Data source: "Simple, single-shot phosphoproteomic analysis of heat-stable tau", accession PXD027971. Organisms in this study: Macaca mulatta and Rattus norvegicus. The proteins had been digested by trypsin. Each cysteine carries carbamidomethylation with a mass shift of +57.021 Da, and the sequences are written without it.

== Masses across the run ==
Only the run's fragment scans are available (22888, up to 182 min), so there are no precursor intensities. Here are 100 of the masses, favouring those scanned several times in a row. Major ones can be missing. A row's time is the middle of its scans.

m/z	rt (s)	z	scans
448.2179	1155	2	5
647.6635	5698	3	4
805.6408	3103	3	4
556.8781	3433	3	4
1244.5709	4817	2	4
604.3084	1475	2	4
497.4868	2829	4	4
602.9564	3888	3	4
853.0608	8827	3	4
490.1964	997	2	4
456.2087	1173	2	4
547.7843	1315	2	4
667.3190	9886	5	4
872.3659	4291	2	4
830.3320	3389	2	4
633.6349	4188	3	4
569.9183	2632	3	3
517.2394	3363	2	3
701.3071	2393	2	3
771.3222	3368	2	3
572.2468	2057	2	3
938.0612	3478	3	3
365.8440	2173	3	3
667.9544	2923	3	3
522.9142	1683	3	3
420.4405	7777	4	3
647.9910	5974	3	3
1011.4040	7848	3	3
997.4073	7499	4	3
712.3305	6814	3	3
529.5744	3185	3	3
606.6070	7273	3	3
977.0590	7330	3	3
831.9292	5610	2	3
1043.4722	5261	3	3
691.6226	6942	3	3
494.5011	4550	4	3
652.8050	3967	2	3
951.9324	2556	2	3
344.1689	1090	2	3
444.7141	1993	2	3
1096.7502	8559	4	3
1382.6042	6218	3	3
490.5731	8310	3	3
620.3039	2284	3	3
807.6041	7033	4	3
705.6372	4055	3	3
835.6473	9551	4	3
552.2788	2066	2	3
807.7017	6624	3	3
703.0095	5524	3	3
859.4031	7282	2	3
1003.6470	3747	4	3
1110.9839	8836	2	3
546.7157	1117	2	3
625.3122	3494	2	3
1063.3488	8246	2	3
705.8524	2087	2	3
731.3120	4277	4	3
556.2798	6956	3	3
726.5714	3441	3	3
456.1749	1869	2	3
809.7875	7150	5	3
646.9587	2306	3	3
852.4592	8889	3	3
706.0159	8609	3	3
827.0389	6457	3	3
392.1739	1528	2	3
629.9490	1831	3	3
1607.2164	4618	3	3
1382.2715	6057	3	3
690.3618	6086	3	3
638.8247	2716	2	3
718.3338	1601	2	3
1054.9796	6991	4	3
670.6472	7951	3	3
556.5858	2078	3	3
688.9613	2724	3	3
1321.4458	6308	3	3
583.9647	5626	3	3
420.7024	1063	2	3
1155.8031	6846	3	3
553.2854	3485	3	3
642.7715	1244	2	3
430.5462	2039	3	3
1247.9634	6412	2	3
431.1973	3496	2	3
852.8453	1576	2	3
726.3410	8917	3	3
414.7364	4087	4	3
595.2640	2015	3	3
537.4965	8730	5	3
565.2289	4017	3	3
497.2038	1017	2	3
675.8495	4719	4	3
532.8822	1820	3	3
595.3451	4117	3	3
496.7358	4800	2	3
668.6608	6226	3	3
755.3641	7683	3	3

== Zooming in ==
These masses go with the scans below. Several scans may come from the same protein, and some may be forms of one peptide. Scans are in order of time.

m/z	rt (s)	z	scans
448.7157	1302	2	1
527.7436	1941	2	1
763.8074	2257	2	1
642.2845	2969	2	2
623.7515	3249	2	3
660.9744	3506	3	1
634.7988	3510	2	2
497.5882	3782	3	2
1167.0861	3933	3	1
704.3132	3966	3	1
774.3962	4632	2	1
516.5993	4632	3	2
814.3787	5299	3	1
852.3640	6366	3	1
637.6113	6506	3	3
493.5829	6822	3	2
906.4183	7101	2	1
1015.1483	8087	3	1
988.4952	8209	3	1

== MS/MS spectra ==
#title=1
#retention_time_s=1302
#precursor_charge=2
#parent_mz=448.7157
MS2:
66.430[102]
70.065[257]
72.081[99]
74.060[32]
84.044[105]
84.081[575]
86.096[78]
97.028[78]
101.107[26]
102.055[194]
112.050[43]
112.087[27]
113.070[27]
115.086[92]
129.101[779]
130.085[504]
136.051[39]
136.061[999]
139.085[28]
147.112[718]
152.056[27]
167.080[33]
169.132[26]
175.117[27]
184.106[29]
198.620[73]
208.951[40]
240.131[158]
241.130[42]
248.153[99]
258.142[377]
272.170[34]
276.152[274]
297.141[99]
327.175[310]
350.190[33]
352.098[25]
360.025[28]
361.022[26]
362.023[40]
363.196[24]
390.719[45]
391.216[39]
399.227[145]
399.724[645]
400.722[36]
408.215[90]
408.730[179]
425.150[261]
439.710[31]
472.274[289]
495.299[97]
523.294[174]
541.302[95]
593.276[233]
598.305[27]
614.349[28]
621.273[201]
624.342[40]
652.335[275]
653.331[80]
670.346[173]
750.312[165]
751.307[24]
Peaks accounted for: y1 +K at 147.11; y2 +E at 276.15; y4 +PV at 472.27; b3 +TRS[Phospho] at 425.15; b5 +PV at 621.27; b6 +E at 750.31; y1-H2O at 129.10; y1-NH3 at 130.09; y2-H2O at 258.14; y5-H3PO4 at 541.30; b2-NH3 at 241.13; b3-H3PO4 at 327.18; b5-H3PO4 at 523.29; b6-H3PO4 at 652.34; a1 at 74.06; a5 at 593.28; p-H3PO4²⁺ at 399.72; p-H2O²⁺ at 439.71; immonium P at 70.07; immonium V at 72.08; immonium E-H2O at 84.04; immonium K-NH3 at 84.08; immonium K at 101.11; immonium E at 102.06; immonium R-NH3 at 112.09
Top hit: TRS[Phospho]PVEK
P(correct): 95%

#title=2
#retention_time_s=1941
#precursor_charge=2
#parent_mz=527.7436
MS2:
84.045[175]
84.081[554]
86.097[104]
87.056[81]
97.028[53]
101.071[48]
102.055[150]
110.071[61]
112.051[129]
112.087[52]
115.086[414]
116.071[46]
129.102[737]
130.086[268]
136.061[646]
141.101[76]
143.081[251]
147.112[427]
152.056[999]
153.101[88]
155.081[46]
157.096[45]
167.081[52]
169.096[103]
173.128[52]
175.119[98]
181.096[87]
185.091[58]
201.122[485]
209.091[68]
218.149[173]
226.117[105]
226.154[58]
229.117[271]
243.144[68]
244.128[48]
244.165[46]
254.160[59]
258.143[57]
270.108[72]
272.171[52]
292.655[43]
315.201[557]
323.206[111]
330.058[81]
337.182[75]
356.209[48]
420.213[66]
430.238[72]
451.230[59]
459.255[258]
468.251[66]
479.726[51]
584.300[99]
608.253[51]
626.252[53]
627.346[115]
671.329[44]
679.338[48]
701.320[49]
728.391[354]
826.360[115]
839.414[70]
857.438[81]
Peaks accounted for: y1 +K at 147.11; y4 +PSQ at 459.26; y5 +S[Phospho] at 626.25; y7 +TV at 826.36; b2 +VE at 229.12; y1-H2O at 129.10; y1-NH3 at 130.09; y2-NH3 at 258.14; y6-H3PO4 at 627.35; y7-H3PO4 at 728.39; y8-H3PO4 at 857.44; a2 at 201.12; immonium E-H2O at 84.05; immonium K-NH3 at 84.08; immonium Q at 101.07; immonium E at 102.06
Top hit: VETVS[Phospho]PSQK
P(correct): 95%

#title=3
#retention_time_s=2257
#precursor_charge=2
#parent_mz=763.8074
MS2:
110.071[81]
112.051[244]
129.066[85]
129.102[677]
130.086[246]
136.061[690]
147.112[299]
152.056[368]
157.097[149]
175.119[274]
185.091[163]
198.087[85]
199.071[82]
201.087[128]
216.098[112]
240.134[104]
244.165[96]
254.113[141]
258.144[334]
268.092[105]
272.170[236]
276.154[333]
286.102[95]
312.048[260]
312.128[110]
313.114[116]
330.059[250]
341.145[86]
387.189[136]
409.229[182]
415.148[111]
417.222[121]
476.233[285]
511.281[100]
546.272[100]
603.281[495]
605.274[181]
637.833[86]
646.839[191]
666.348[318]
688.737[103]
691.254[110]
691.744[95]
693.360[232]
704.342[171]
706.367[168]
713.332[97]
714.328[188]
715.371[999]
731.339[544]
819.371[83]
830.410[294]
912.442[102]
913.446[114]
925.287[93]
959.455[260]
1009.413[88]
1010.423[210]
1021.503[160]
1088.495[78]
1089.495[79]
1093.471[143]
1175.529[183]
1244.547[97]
Peaks accounted for: y1 +R at 175.12; y4 +NAG at 417.22; y6 +GE at 603.28; y7 +Q at 731.34; y8 +V at 830.41; y9 +E at 959.46; y10 +E at 1088.50; y11 +S at 1175.53; b2 +SP at 185.09; y7-H2O at 713.33; y12-H3PO4 at 1244.55; b3-H3PO4 at 254.11; b4-H3PO4 at 341.15; a2 at 157.10; y10+i at 1089.50
Top hit: SPS[Phospho]SEEVQGENAGR
P(correct): 85%
Could also be: S[Phospho]PSSEEVQGENAGR 10%
Too few site-determining ions to place the modification firmly.

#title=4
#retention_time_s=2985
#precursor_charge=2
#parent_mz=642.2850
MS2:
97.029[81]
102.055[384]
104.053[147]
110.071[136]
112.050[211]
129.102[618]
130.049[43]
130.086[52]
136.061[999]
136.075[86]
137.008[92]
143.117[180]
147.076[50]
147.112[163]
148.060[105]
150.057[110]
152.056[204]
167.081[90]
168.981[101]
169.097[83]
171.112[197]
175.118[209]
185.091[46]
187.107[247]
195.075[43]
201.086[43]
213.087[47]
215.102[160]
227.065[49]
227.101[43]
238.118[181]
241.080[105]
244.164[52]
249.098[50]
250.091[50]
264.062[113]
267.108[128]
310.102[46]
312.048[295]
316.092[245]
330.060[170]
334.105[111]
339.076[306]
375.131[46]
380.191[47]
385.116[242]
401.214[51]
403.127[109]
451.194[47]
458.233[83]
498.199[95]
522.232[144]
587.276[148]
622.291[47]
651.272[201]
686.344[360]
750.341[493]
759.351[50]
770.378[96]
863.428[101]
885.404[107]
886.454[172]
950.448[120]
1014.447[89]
Peaks accounted for: y1 +R at 175.12; y3 +M[Oxidation]E at 451.19; y4 +A at 522.23; y5 +E at 651.27; y6 +V at 750.34; y7 +I at 863.43; y8 +S at 950.45; b3 +EGM[Oxidation] at 334.11; y4-CH4SO at 458.23; y5-CH4SO at 587.28; y6-CH4SO at 686.34; y8-CH4SO at 886.45; b3-H2O at 316.09; b4-H2O at 403.13; a1 at 102.06; immonium M at 104.05
Top hit: EGM[Oxidation]SIVEAM[Oxidation]ER
P(correct): 99%

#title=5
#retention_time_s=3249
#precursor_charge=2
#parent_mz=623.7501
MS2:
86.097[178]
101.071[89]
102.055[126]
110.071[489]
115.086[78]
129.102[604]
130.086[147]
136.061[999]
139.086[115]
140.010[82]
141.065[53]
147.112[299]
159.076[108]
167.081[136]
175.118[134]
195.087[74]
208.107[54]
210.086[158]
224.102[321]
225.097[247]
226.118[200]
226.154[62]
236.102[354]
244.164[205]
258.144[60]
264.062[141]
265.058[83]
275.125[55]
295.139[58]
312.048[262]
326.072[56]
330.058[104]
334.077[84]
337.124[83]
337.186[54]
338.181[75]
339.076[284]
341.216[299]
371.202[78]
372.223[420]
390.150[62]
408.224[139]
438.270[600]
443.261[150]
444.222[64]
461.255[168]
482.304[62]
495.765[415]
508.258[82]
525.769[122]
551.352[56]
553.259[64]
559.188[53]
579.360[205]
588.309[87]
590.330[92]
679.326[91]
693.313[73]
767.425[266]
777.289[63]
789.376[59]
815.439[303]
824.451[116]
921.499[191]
Peaks accounted for: y1 +K at 147.11; y3 +PQ at 372.22; y4 +A at 443.26; y5 +F at 590.33; y7 +PQ at 815.44; y7²⁺ at 408.22; b2 +S[Phospho]P at 265.06; y1-H2O at 129.10; y1-NH3 at 130.09; y2-NH3 at 258.14; b2-H3PO4 at 167.08; b3-H3PO4 at 334.08; b5-H3PO4 at 559.19; b7-H3PO4 at 777.29; a1 at 140.01; immonium Q at 101.07
Top hit: S[Phospho]PS[Phospho]PQFAPQK
P(correct): 99%

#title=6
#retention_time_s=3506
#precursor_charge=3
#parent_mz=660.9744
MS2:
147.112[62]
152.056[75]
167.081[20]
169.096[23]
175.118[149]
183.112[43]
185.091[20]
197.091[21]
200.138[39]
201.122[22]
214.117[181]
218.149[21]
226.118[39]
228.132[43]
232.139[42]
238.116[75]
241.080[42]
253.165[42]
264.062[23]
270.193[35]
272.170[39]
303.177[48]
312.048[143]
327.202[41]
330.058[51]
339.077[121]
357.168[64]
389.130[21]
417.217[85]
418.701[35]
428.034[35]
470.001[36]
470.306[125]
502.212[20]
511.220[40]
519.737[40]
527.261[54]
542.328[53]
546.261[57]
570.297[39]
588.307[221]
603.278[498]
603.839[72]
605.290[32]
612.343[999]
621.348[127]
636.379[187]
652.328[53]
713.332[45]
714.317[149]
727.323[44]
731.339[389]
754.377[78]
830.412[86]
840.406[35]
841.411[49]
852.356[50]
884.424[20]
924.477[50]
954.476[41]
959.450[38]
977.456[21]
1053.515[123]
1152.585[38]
Relative to scan 3, the neutral mass is about 454.30 Da heavier. Shared peaks include that scan's y1, y4, y6, y7, y8 and y9.
Peaks accounted for: y1 +R at 175.12; y2 +G at 232.14; y3 +A at 303.18; y4 +N at 417.22; y5 +E at 546.26; y6 +G at 603.28; y7 +Q at 731.34; y8 +V at 830.41; y9 +E at 959.45; b2 +VN at 214.12; b3 +L at 327.20; b5 +KS at 542.33; y7-H2O at 713.33; y7-NH3 at 714.32; y7-H2O²⁺ at 357.17; b2-NH3 at 197.09; b9-H3PO4 at 924.48; b10-H3PO4 at 1053.52; b10-H3PO4²⁺ at 527.26; b11-H3PO4 at 1152.59
Top hit: VNLKSPS[Phospho]SEEVQGENAGR
P(correct): 50%
Could also be: VNLKSPSS[Phospho]EEVQGENAGR 40%; VNLKS[Phospho]PSSEEVQGENAGR 10%
Too few site-determining ions to place the modification firmly.

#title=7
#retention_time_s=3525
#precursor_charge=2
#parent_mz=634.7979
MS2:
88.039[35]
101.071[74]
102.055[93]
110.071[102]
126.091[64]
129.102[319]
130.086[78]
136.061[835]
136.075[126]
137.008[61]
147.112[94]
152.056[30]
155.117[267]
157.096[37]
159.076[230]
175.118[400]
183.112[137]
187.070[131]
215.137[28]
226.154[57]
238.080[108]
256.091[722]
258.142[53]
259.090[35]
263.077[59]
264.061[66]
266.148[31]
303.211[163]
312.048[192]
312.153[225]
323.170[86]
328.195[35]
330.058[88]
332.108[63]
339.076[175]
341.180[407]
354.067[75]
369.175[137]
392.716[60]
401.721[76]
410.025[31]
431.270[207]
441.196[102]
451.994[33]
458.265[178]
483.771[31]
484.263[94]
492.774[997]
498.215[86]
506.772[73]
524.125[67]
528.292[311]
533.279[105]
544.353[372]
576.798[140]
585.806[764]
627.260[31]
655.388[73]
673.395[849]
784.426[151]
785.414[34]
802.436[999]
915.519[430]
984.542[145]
Peaks accounted for: y1 +R at 175.12; y2 +K at 303.21; y3 +Q at 431.27; y4 +L at 544.35; y5 +E at 673.40; y6 +E at 802.44; y6²⁺ at 401.72; y7 +L at 915.52; y7²⁺ at 458.27; b2 +DA at 187.07; b3 +S[Phospho] at 354.07; y5-H2O at 655.39; y5-H2O²⁺ at 328.20; y6-H2O at 784.43; y6-NH3 at 785.41; y6-H2O²⁺ at 392.72; y8-H3PO4 at 984.54; y8-H3PO4²⁺ at 492.77; y9-H3PO4²⁺ at 528.29; b3-H3PO4 at 256.09; b4-H3PO4 at 369.18; b5-H3PO4 at 498.22; b6-H3PO4 at 627.26; a1 at 88.04; a2 at 159.08; p-H3PO4²⁺ at 585.81; int EE at 259.09; immonium Q at 101.07; immonium E at 102.06
Top hit: DAS[Phospho]LEELQKR
P(correct): 99%

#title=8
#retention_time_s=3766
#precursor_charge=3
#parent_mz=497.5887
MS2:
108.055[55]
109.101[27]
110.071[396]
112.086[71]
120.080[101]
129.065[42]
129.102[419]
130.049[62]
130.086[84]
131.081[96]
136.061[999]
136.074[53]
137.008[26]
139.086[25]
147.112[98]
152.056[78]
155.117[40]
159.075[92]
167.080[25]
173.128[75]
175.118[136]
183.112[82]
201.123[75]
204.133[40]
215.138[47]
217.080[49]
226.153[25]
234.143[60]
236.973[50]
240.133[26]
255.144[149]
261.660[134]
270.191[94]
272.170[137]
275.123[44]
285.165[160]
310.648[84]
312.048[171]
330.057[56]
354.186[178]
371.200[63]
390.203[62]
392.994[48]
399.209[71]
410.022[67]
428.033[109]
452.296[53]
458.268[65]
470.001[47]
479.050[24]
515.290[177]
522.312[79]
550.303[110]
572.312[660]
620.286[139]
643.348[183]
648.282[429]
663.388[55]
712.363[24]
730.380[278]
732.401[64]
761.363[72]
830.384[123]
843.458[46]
Peaks accounted for: y1 +R at 175.12; y2 +P at 272.17; y4 +SV at 458.27; y5 +G at 515.29; y6 +G at 572.31; y7 +A at 643.35; y8 +S at 730.38; y9 +L at 843.46; b2 +RQ at 285.17; b5 +S[Phospho]PV at 648.28; b6 +L at 761.36; y2-NH3 at 255.14; y8-H2O at 712.36; b3-H3PO4 at 354.19; b5-H3PO4 at 550.30; b6-H3PO4 at 663.39; b7-H2O at 830.38; a5 at 620.29; immonium R-NH3 at 112.09
Top hit: RQS[Phospho]PVLSAGGSVPR
P(correct): 99%

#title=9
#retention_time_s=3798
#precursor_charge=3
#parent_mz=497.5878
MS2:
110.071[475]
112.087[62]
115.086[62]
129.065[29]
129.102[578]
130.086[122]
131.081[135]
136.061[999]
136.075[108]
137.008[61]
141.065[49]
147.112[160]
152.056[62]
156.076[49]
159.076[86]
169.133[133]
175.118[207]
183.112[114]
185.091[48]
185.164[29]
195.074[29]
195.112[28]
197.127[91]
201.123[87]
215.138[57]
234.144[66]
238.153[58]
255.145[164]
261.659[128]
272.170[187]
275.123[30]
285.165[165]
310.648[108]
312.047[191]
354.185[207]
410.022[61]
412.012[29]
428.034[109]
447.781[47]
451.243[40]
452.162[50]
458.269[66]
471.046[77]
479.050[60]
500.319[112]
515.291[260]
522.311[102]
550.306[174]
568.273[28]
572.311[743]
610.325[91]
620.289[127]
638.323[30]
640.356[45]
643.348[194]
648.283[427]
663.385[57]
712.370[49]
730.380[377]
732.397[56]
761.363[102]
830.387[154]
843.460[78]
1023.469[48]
The same precursor as scan 8. Recurring here: scan 8's y1, y2, y4, y5, y6, y7, y8 and y9.
Peaks accounted for: y1 +R at 175.12; y2 +P at 272.17; y4 +SV at 458.27; y5 +G at 515.29; y6 +G at 572.31; y7 +A at 643.35; y8 +S at 730.38; y9 +L at 843.46; b2 +RQ at 285.17; b3 +S[Phospho] at 452.16; b5 +PV at 648.28; b6 +L at 761.36; y2-NH3 at 255.15; y8-H2O at 712.37; b3-H3PO4 at 354.19; b4-H3PO4 at 451.24; b5-H3PO4 at 550.31; b6-H3PO4 at 663.39; b7-H2O at 830.39; a5 at 620.29; int AG at 129.07; int SA-CO at 131.08; int SA-H2O at 141.07; int SA at 159.08; int PV-CO at 169.13; int LS-H2O at 183.11; int PV at 197.13; int LS at 201.12; immonium R-NH3 at 112.09
Top hit: RQS[Phospho]PVLSAGGSVPR
P(correct): 99%

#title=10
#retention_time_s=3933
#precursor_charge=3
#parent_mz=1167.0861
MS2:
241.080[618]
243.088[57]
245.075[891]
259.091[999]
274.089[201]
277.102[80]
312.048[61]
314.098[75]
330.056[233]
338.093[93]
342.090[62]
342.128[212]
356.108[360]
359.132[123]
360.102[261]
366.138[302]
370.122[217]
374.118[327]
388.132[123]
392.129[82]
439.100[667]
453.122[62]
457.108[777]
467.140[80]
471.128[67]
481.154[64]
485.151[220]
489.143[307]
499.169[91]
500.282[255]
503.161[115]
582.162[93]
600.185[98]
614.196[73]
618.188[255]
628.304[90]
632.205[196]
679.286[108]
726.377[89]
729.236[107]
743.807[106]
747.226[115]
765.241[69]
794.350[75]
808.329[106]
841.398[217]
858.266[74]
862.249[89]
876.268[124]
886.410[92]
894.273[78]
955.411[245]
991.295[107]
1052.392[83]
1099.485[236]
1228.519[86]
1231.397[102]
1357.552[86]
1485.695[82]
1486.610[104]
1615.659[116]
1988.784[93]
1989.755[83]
Peaks accounted for: y2 +EE at 277.10; y3 +D at 392.13; y6 +EDE at 765.24; y7 +E at 894.27; b4 at 500.28; b6 +PE at 726.38; b7 +D at 841.40; b9 +EE at 1099.49; b10 +E at 1228.52; b11 +E at 1357.55; b11²⁺ at 679.29; b12 +E at 1486.61; b12²⁺ at 743.81; b13 +E at 1615.66; b13²⁺ at 808.33; b16 +EED at 1988.78; b17²⁺ +D at 1052.39; y2-H2O at 259.09; y3-H2O at 374.12; y4-H2O at 503.16; y5-H2O at 618.19; y6-H2O at 747.23; y7-H2O at 876.27; int EDD-H2O at 342.09; int PED at 342.13; int EDD at 360.10; int EEE-H2O at 370.12; int EEE at 388.13; int EEDD at 489.14
Top hit: KKNEPEDEEEEEEEEDDEDEEEEDEDEE
P(correct): 99%

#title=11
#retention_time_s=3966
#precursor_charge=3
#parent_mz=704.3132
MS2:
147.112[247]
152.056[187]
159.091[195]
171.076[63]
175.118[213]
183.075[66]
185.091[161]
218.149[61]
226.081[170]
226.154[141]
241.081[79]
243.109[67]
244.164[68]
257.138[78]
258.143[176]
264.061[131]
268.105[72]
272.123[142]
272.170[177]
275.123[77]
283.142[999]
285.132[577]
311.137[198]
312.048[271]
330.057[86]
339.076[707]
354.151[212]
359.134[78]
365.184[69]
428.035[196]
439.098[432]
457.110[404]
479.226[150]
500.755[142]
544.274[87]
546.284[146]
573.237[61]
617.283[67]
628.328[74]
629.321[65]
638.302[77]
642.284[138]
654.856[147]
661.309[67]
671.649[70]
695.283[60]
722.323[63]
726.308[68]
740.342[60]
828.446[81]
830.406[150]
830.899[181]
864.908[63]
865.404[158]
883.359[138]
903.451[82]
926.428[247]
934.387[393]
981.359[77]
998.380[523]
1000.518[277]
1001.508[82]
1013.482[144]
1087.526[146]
Peaks accounted for: y1 +K at 147.11; y5 at 546.28; y6 +D at 661.31; y8 +NK at 903.45; y9 +P at 1000.52; y9²⁺ at 500.76; y10 +S at 1087.53; y10²⁺ at 544.27; y15²⁺ at 830.41; b2 +FH at 285.13; y2-H2O at 258.14; y16-H3PO4²⁺ at 864.91; b3-H3PO4 at 354.15; b7-H3PO4 at 740.34; b8-H3PO4 at 926.43; a2 at 257.14; p-H3PO4³⁺ at 671.65; immonium W at 159.09
Top hit: FHS[Phospho]PSTTWSPNKDAAQEK
P(correct): 98%

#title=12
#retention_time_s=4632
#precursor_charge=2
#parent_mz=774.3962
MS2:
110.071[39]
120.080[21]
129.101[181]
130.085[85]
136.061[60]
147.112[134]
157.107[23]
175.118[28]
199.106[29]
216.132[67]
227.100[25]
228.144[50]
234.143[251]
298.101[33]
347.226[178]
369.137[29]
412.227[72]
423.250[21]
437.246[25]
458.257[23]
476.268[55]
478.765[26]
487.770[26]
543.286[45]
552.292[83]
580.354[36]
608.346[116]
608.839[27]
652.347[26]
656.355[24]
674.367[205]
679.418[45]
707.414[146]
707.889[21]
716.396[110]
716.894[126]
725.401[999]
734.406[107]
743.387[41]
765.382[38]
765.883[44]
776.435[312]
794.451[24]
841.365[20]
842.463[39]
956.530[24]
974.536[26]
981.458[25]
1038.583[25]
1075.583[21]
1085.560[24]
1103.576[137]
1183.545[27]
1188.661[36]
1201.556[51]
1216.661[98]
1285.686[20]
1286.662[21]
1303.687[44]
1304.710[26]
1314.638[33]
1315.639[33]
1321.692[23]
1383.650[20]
Peaks accounted for: y1 +K at 147.11; y2 +S at 234.14; y3 +L at 347.23; y4 +E at 476.27; y6 +PT at 674.37; y7 +S[Phospho] at 841.37; b2 +RA at 228.14; b4 +PS at 412.23; b6 +PV at 608.35; b7 +V at 707.41; b11 at 1201.56; b12 +L at 1314.64; y1-H2O at 129.10; y1-NH3 at 130.09; y2-H2O at 216.13; y4-H2O at 458.26; y6-H2O at 656.36; y7-H3PO4 at 743.39; y8-H3PO4 at 842.46; y10-H3PO4 at 1038.58; b8-H3PO4 at 776.44; b9-H3PO4²⁺ at 437.25; b10-H3PO4 at 974.54; b10-H3PO4²⁺ at 487.77; b11-H3PO4 at 1103.58; b11-H2O at 1183.55; b11-H3PO4²⁺ at 552.29; b12-H3PO4 at 1216.66; b12-H3PO4²⁺ at 608.84; b13-H3PO4 at 1303.69; b13-H2O at 1383.65; b13-H3PO4²⁺ at 652.35; a6 at 580.35; a7 at 679.42; p-H3PO4²⁺ at 725.40; p-H2O²⁺ at 765.38; p-NH3²⁺ at 765.88; int PT at 199.11; b12+i at 1315.64
Top hit: RAPSPVVS[Phospho]PTELSK
P(correct): 99%

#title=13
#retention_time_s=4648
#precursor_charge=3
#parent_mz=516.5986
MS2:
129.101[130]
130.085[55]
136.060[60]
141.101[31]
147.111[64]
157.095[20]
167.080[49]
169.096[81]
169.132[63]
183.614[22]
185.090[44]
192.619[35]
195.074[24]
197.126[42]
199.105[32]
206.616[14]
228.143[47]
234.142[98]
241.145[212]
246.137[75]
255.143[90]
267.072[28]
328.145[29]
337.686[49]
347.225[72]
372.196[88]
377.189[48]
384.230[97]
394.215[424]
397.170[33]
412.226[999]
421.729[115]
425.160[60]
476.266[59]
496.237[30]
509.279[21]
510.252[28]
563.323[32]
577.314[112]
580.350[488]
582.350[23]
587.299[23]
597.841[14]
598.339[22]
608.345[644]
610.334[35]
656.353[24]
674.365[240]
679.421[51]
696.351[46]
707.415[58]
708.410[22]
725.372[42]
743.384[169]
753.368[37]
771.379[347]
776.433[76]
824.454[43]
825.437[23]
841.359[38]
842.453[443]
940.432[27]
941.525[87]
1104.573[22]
The same neutral mass as scan 12, at another charge and at about the same time. Recurring here: scan 12's b6, b7, y1, y2, y3, y4, y6 and y7.
Peaks accounted for: y1 +K at 147.11; y2 +S at 234.14; y3 +L at 347.23; y4 +E at 476.27; y5 +T at 577.31; y6 +P at 674.37; y6²⁺ at 337.69; y7 +S[Phospho] at 841.36; y8 +V at 940.43; b2 +RA at 228.14; b4 +PS at 412.23; b4²⁺ at 206.62; b5 +P at 509.28; b5²⁺ at 255.14; b6 +V at 608.35; b7 +V at 707.42; y1-H2O at 129.10; y1-NH3 at 130.09; y6-H2O at 656.35; y7-H3PO4 at 743.38; y7-H3PO4²⁺ at 372.20; y8-H3PO4 at 842.45; y8-H3PO4²⁺ at 421.73; y9-H3PO4 at 941.53; b4-H2O at 394.22; b5-H2O²⁺ at 246.14; b8-H3PO4 at 776.43; a4 at 384.23; a6 at 580.35; a7 at 679.42; int AP-CO at 141.10; int PS-CO at 157.10; int PS-H2O at 167.08; int AP at 169.10; int PV-CO at 169.13; int PS at 185.09; int PV at 197.13; int PT at 199.11; int VS[Phospho] at 267.07; int PTE at 328.15
Top hit: RAPSPVVS[Phospho]PTELSK
P(correct): 99%

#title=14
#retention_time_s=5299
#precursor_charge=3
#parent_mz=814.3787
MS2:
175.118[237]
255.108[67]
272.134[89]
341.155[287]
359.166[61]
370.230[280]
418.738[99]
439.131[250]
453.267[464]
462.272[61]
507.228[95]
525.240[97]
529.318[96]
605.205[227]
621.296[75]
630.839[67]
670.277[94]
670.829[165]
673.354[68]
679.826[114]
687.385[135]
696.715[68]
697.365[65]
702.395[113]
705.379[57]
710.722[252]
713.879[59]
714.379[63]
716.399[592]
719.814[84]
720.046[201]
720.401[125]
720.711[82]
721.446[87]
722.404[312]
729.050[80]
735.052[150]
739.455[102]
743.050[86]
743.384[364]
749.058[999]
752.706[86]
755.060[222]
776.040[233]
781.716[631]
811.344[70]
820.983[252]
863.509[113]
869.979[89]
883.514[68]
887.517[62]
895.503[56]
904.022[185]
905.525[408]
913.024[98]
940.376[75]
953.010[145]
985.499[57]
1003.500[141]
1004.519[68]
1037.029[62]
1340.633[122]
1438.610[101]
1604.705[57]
Peaks accounted for: y1 +R at 175.12; b8 at 1003.50; b12 at 1438.61; b12²⁺ at 719.81; b8-H2O at 985.50; b12-H3PO4 at 1340.63; b12-H3PO4²⁺ at 670.83; p-H3PO4³⁺ at 781.72
Top hit: LIEEFQDKGPNS[Phospho]VLPLY[Phospho]YR
P(correct): 15%
Could also be: LIEEFQDKGPNS[Phospho]VLPLYY[Phospho]R 10%
Too few site-determining ions to place the modification firmly.

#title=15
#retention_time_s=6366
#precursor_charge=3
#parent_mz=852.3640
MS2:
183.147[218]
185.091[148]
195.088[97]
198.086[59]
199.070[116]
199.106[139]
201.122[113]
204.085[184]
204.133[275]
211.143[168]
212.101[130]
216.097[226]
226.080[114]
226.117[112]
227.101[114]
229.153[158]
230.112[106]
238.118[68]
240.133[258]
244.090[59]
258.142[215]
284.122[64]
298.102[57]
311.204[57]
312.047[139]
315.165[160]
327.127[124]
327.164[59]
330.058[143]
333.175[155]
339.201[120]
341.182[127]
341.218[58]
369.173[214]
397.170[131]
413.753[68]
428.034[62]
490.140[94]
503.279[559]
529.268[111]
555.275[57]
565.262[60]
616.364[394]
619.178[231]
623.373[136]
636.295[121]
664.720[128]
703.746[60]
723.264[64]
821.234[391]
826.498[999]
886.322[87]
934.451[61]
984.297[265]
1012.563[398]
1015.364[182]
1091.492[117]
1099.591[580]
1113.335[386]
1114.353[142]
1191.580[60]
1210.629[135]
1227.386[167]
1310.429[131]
Peaks accounted for: y2 +GK at 204.13; y3 +E at 333.18; y5 +GL at 503.28; y6 +L at 616.36; y8 +PL at 826.50; y8²⁺ at 413.75; y10 +GE at 1012.56; y11 +S at 1099.59; b2 +HG at 195.09; b5 +S[Phospho]GA at 490.14; b6 +E at 619.18; b8 +SD at 821.23; b9 +Y at 984.30; b10 +E at 1113.34; b11 +N at 1227.39; b12²⁺ +T at 664.72; y3-H2O at 315.17; y12-NH3 at 1210.63; b8-H3PO4 at 723.26; b9-H3PO4 at 886.32; b10-H3PO4 at 1015.36; b12-H2O at 1310.43; int PL-CO at 183.15; int NT-H2O at 198.09; int EP-CO at 199.11; int PL at 211.14; int TQ-H2O at 212.10; int NT at 216.10; int EN-H2O at 226.08; int EP at 227.10; int TQ at 230.11; int EN at 244.09; int GEP at 284.12; int PLLGLE at 623.37
Top hit: HGS[Phospho]GAESDYENTQSGEPLLGLEGK
P(correct): 90%

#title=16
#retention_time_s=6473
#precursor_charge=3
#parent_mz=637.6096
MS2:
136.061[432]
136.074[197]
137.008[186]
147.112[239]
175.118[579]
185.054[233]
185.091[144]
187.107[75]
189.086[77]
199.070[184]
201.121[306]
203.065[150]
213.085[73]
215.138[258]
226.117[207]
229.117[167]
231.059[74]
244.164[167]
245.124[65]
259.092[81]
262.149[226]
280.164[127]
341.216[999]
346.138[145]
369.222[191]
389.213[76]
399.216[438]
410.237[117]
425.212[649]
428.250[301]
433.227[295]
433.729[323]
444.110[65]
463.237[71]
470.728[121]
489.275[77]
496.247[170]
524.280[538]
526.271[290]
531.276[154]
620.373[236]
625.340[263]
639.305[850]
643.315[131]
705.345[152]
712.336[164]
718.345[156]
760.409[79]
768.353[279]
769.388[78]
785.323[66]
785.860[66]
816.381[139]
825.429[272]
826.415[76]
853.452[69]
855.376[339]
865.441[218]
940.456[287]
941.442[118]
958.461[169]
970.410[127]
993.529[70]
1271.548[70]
Peaks accounted for: y1 +R at 175.12; y2 +S at 262.15; y3 +Y at 425.21; y4 +V at 524.28; y5 +D at 639.31; y6 +E at 768.35; y7 +S at 855.38; y8 +D at 970.41; y2-NH3 at 245.12; y13-H3PO4²⁺ at 785.86; b4-H2O at 496.25; b5-H2O at 643.32; b8-H3PO4 at 958.46; a2 at 215.14; immonium Y at 136.07
Top hit: ELDRFS[Phospho]LDSEDVYSR
P(correct): 99%

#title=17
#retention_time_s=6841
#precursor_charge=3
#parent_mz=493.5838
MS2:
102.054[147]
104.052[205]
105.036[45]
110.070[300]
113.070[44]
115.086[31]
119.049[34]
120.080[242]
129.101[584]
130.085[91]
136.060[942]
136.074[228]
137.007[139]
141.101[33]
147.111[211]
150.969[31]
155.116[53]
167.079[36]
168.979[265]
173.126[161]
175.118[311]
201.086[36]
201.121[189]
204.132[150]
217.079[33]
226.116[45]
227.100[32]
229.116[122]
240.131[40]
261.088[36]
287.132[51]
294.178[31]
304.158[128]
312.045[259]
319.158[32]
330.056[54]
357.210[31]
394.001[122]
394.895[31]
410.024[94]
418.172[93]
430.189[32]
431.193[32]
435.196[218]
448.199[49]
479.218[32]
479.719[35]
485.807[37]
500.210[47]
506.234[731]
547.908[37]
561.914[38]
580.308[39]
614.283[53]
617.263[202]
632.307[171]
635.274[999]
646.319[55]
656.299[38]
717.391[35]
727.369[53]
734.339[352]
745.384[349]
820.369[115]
Peaks accounted for: y1 +R at 175.12; y2 +E at 304.16; y3 +M at 435.20; y4 +A at 506.23; y5 +E at 635.27; y6 +V at 734.34; b3 +VKE at 357.21; b6 +GMS at 632.31; b7 +I at 745.38; y2-NH3 at 287.13; y3-NH3 at 418.17; y5-H2O at 617.26; b7-H2O at 727.37; a7 at 717.39; int SI-CO at 173.13; int EA at 201.09; int SI at 201.12; int VE at 229.12; int ME at 261.09; int VEAM at 431.19; immonium E at 102.05; immonium M at 104.05
Top hit: VKEGMSIVEAMER
P(correct): 98%

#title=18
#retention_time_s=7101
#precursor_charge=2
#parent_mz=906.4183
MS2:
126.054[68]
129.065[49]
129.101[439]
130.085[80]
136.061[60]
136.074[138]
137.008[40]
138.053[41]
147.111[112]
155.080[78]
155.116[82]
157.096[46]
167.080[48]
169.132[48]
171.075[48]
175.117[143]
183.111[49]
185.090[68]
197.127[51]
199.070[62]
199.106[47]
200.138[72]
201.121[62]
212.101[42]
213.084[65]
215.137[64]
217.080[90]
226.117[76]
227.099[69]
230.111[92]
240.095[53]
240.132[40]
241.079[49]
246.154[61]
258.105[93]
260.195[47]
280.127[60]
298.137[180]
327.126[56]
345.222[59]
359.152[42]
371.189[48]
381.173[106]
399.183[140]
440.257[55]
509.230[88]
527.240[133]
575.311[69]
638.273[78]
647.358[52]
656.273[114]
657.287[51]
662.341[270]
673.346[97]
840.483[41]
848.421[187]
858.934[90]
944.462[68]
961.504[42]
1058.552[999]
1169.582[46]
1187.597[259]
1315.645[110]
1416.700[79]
Peaks accounted for: y1 +R at 175.12; y2 +A at 246.15; y3 +V at 345.22; y5 +TE at 575.31; y6 +S at 662.34; y7 +W at 848.42; y8 +L at 961.50; y9 +P at 1058.55; y10 +E at 1187.60; y11 +Q at 1315.65; y12 +T at 1416.70; y10-H2O at 1169.58; b2-H3PO4 at 183.11; b3-H3PO4 at 298.14; b4-H3PO4 at 399.18; b5-H3PO4 at 527.24; int DT-H2O at 199.07; int EP-CO at 199.11; int TQ-H2O at 212.10; int DT at 217.08; int EP at 227.10; int TQ at 230.11; int QE-H2O at 240.10; int QE at 258.11; int TQE at 359.15
Top hit: S[Phospho]IDTQEPLWSTEVAR
P(correct): 95%

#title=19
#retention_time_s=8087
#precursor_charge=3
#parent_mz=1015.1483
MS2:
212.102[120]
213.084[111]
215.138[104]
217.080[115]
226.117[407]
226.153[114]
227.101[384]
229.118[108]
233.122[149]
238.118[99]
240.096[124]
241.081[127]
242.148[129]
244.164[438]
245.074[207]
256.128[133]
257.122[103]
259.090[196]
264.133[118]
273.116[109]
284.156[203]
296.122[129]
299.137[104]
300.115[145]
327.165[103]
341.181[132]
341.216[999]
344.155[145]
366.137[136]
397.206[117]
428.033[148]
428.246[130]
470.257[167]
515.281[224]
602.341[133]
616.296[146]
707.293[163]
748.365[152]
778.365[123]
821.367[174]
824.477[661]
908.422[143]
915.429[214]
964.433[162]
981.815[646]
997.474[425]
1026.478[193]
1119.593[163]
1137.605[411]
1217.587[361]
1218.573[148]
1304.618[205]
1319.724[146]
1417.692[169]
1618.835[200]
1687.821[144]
Peaks accounted for: y2 +PK at 244.16; y3 +P at 341.22; y4 +S at 428.25; y5 +S at 515.28; y8 +PVL at 824.48; y11 +PES at 1137.61; y12 +S[Phospho] at 1304.62; y13 +L at 1417.69; b4 at 344.16; b7 +SFE at 707.29; y2-H2O at 226.15; y11-H2O at 1119.59; y13-H3PO4 at 1319.72; y16-H3PO4 at 1618.84; int SGQ at 273.12; int SPV at 284.16; int PSD at 300.12
Top hit: ASGQSFEVILKS[Phospho]PSDLS[Phospho]PESPVLSSPPK
P(correct): 45%
Could also be: ASGQSFEVILKS[Phospho]PSDLSPES[Phospho]PVLSSPPK 30%
Too few site-determining ions to place the modification firmly.

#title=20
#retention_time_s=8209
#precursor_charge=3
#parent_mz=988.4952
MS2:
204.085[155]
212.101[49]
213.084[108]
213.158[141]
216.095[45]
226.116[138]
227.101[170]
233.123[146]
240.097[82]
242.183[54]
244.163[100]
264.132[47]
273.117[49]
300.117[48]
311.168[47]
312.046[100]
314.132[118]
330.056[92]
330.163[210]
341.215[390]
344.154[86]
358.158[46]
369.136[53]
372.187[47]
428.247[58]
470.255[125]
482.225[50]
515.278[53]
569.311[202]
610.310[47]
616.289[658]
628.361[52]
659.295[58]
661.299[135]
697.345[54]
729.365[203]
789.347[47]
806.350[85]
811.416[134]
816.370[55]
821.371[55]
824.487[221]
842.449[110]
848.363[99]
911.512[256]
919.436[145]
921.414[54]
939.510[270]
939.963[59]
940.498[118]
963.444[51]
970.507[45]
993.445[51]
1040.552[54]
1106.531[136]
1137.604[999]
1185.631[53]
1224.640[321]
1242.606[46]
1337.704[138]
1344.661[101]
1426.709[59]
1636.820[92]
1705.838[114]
Peaks accounted for: y2 +PK at 244.16; y3 +P at 341.22; y4 +S at 428.25; y5 +S at 515.28; y6 +L at 628.36; y8 +PV at 824.49; y9 +S at 911.51; y10 +E at 1040.55; y11 +P at 1137.60; y11²⁺ at 569.31; y12 +S at 1224.64; y13 +L at 1337.70; y16 +PSD at 1636.82; b3 +ASG at 216.10; b4 +Q at 344.15; b8 at 806.35; b9 +I at 919.44; y17-H3PO4 at 1705.84; int SGQ at 273.12; int PSD at 300.12; int SPE at 314.13
Top hit: ASGQSFEVILKS[Phospho]PSDLSPESPVLSSPPK
P(correct): 90%
Could also be: ASGQSFEVILKSPS[Phospho]DLSPESPVLSSPPK 5%
Too few site-determining ions to place the modification firmly.

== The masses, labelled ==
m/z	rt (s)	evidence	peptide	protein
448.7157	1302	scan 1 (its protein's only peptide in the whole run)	TRS[Phospho]PVEK	Ppig (rests on one peptide)
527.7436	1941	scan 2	VETVS[Phospho]PSQK	Scaf11
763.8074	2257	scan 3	SPS[Phospho]SEEVQGENAGR (site uncertain)	Plcb1
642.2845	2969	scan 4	EGM[Oxidation]SIVEAM[Oxidation]ER	Ppia
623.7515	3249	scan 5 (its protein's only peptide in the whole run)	S[Phospho]PS[Phospho]PQFAPQK	SHROOM2 (rests on one peptide)
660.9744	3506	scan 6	VNLKSPS[Phospho]SEEVQGENAGR (site uncertain)	Plcb1
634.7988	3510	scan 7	DAS[Phospho]LEELQKR	Stmn3
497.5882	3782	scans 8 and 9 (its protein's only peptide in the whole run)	RQS[Phospho]PVLSAGGSVPR	CELF4 (rests on one peptide)
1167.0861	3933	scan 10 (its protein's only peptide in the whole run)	KKNEPEDEEEEEEEEDDEDEEEEDEDEE	Hmgb2 (rests on one peptide)
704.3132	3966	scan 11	FHS[Phospho]PSTTWSPNKDAAQEK	Scaf11
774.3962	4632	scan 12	RAPSPVVS[Phospho]PTELSK	Shank2
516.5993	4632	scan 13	RAPSPVVS[Phospho]PTELSK	Shank2
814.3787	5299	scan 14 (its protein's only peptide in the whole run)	LIEEFQDKGPNS[Phospho]VLPLY[Phospho]YR (only a guess)	HLCS, if the peptide is right (rests on one peptide)
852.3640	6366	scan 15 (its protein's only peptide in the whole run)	HGS[Phospho]GAESDYENTQSGEPLLGLEGK	Git1 (rests on one peptide)
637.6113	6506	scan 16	ELDRFS[Phospho]LDSEDVYSR	Shank2
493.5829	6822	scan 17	VKEGMSIVEAMER	Ppia
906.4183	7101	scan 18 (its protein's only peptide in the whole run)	S[Phospho]IDTQEPLWSTEVAR	Nes (rests on one peptide)
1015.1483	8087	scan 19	ASGQSFEVILKS[Phospho]PSDLS[Phospho]PESPVLSSPPK (only a guess)	Stmn3, if the peptide is right
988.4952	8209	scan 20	ASGQSFEVILKS[Phospho]PSDLSPESPVLSSPPK (site uncertain)	Stmn3

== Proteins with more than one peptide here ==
- Scans 2 and 11: 2 peptides of SR-related CTD-associated factor 11 (Scaf11, A0A8I6GKB6, Rattus norvegicus). These scans cover residues 328-336 and 780-797 of its 1440 residues.
- Scans 3 and 6: 2 peptides of 1-phosphatidylinositol 4,5-bisphosphate phosphodiesterase beta-1 (Plcb1, P10687, Rattus norvegicus). These scans cover residues 1193-1210 of its 1216 residues.
- Scans 4 and 17: 2 peptides of Peptidyl-prolyl cis-trans isomerase A (Ppia, P10111, Rattus norvegicus). These scans cover residues 132-144 of its 164 residues.
- Scans 7 and 20: 2 peptides of Stathmin-3 (Stmn3, Q9JHU6, Rattus norvegicus). These scans cover residues 49-76 and 79-88 of its 180 residues. Scan 19 may belong here too.
- Scans 12, 13 and 16: 2 peptides of SH3 and multiple ankyrin repeat domains protein 2 (Shank2, Q9QX74, Rattus norvegicus). These scans cover residues 581-595 and 1331-1344 of its 1474 residues.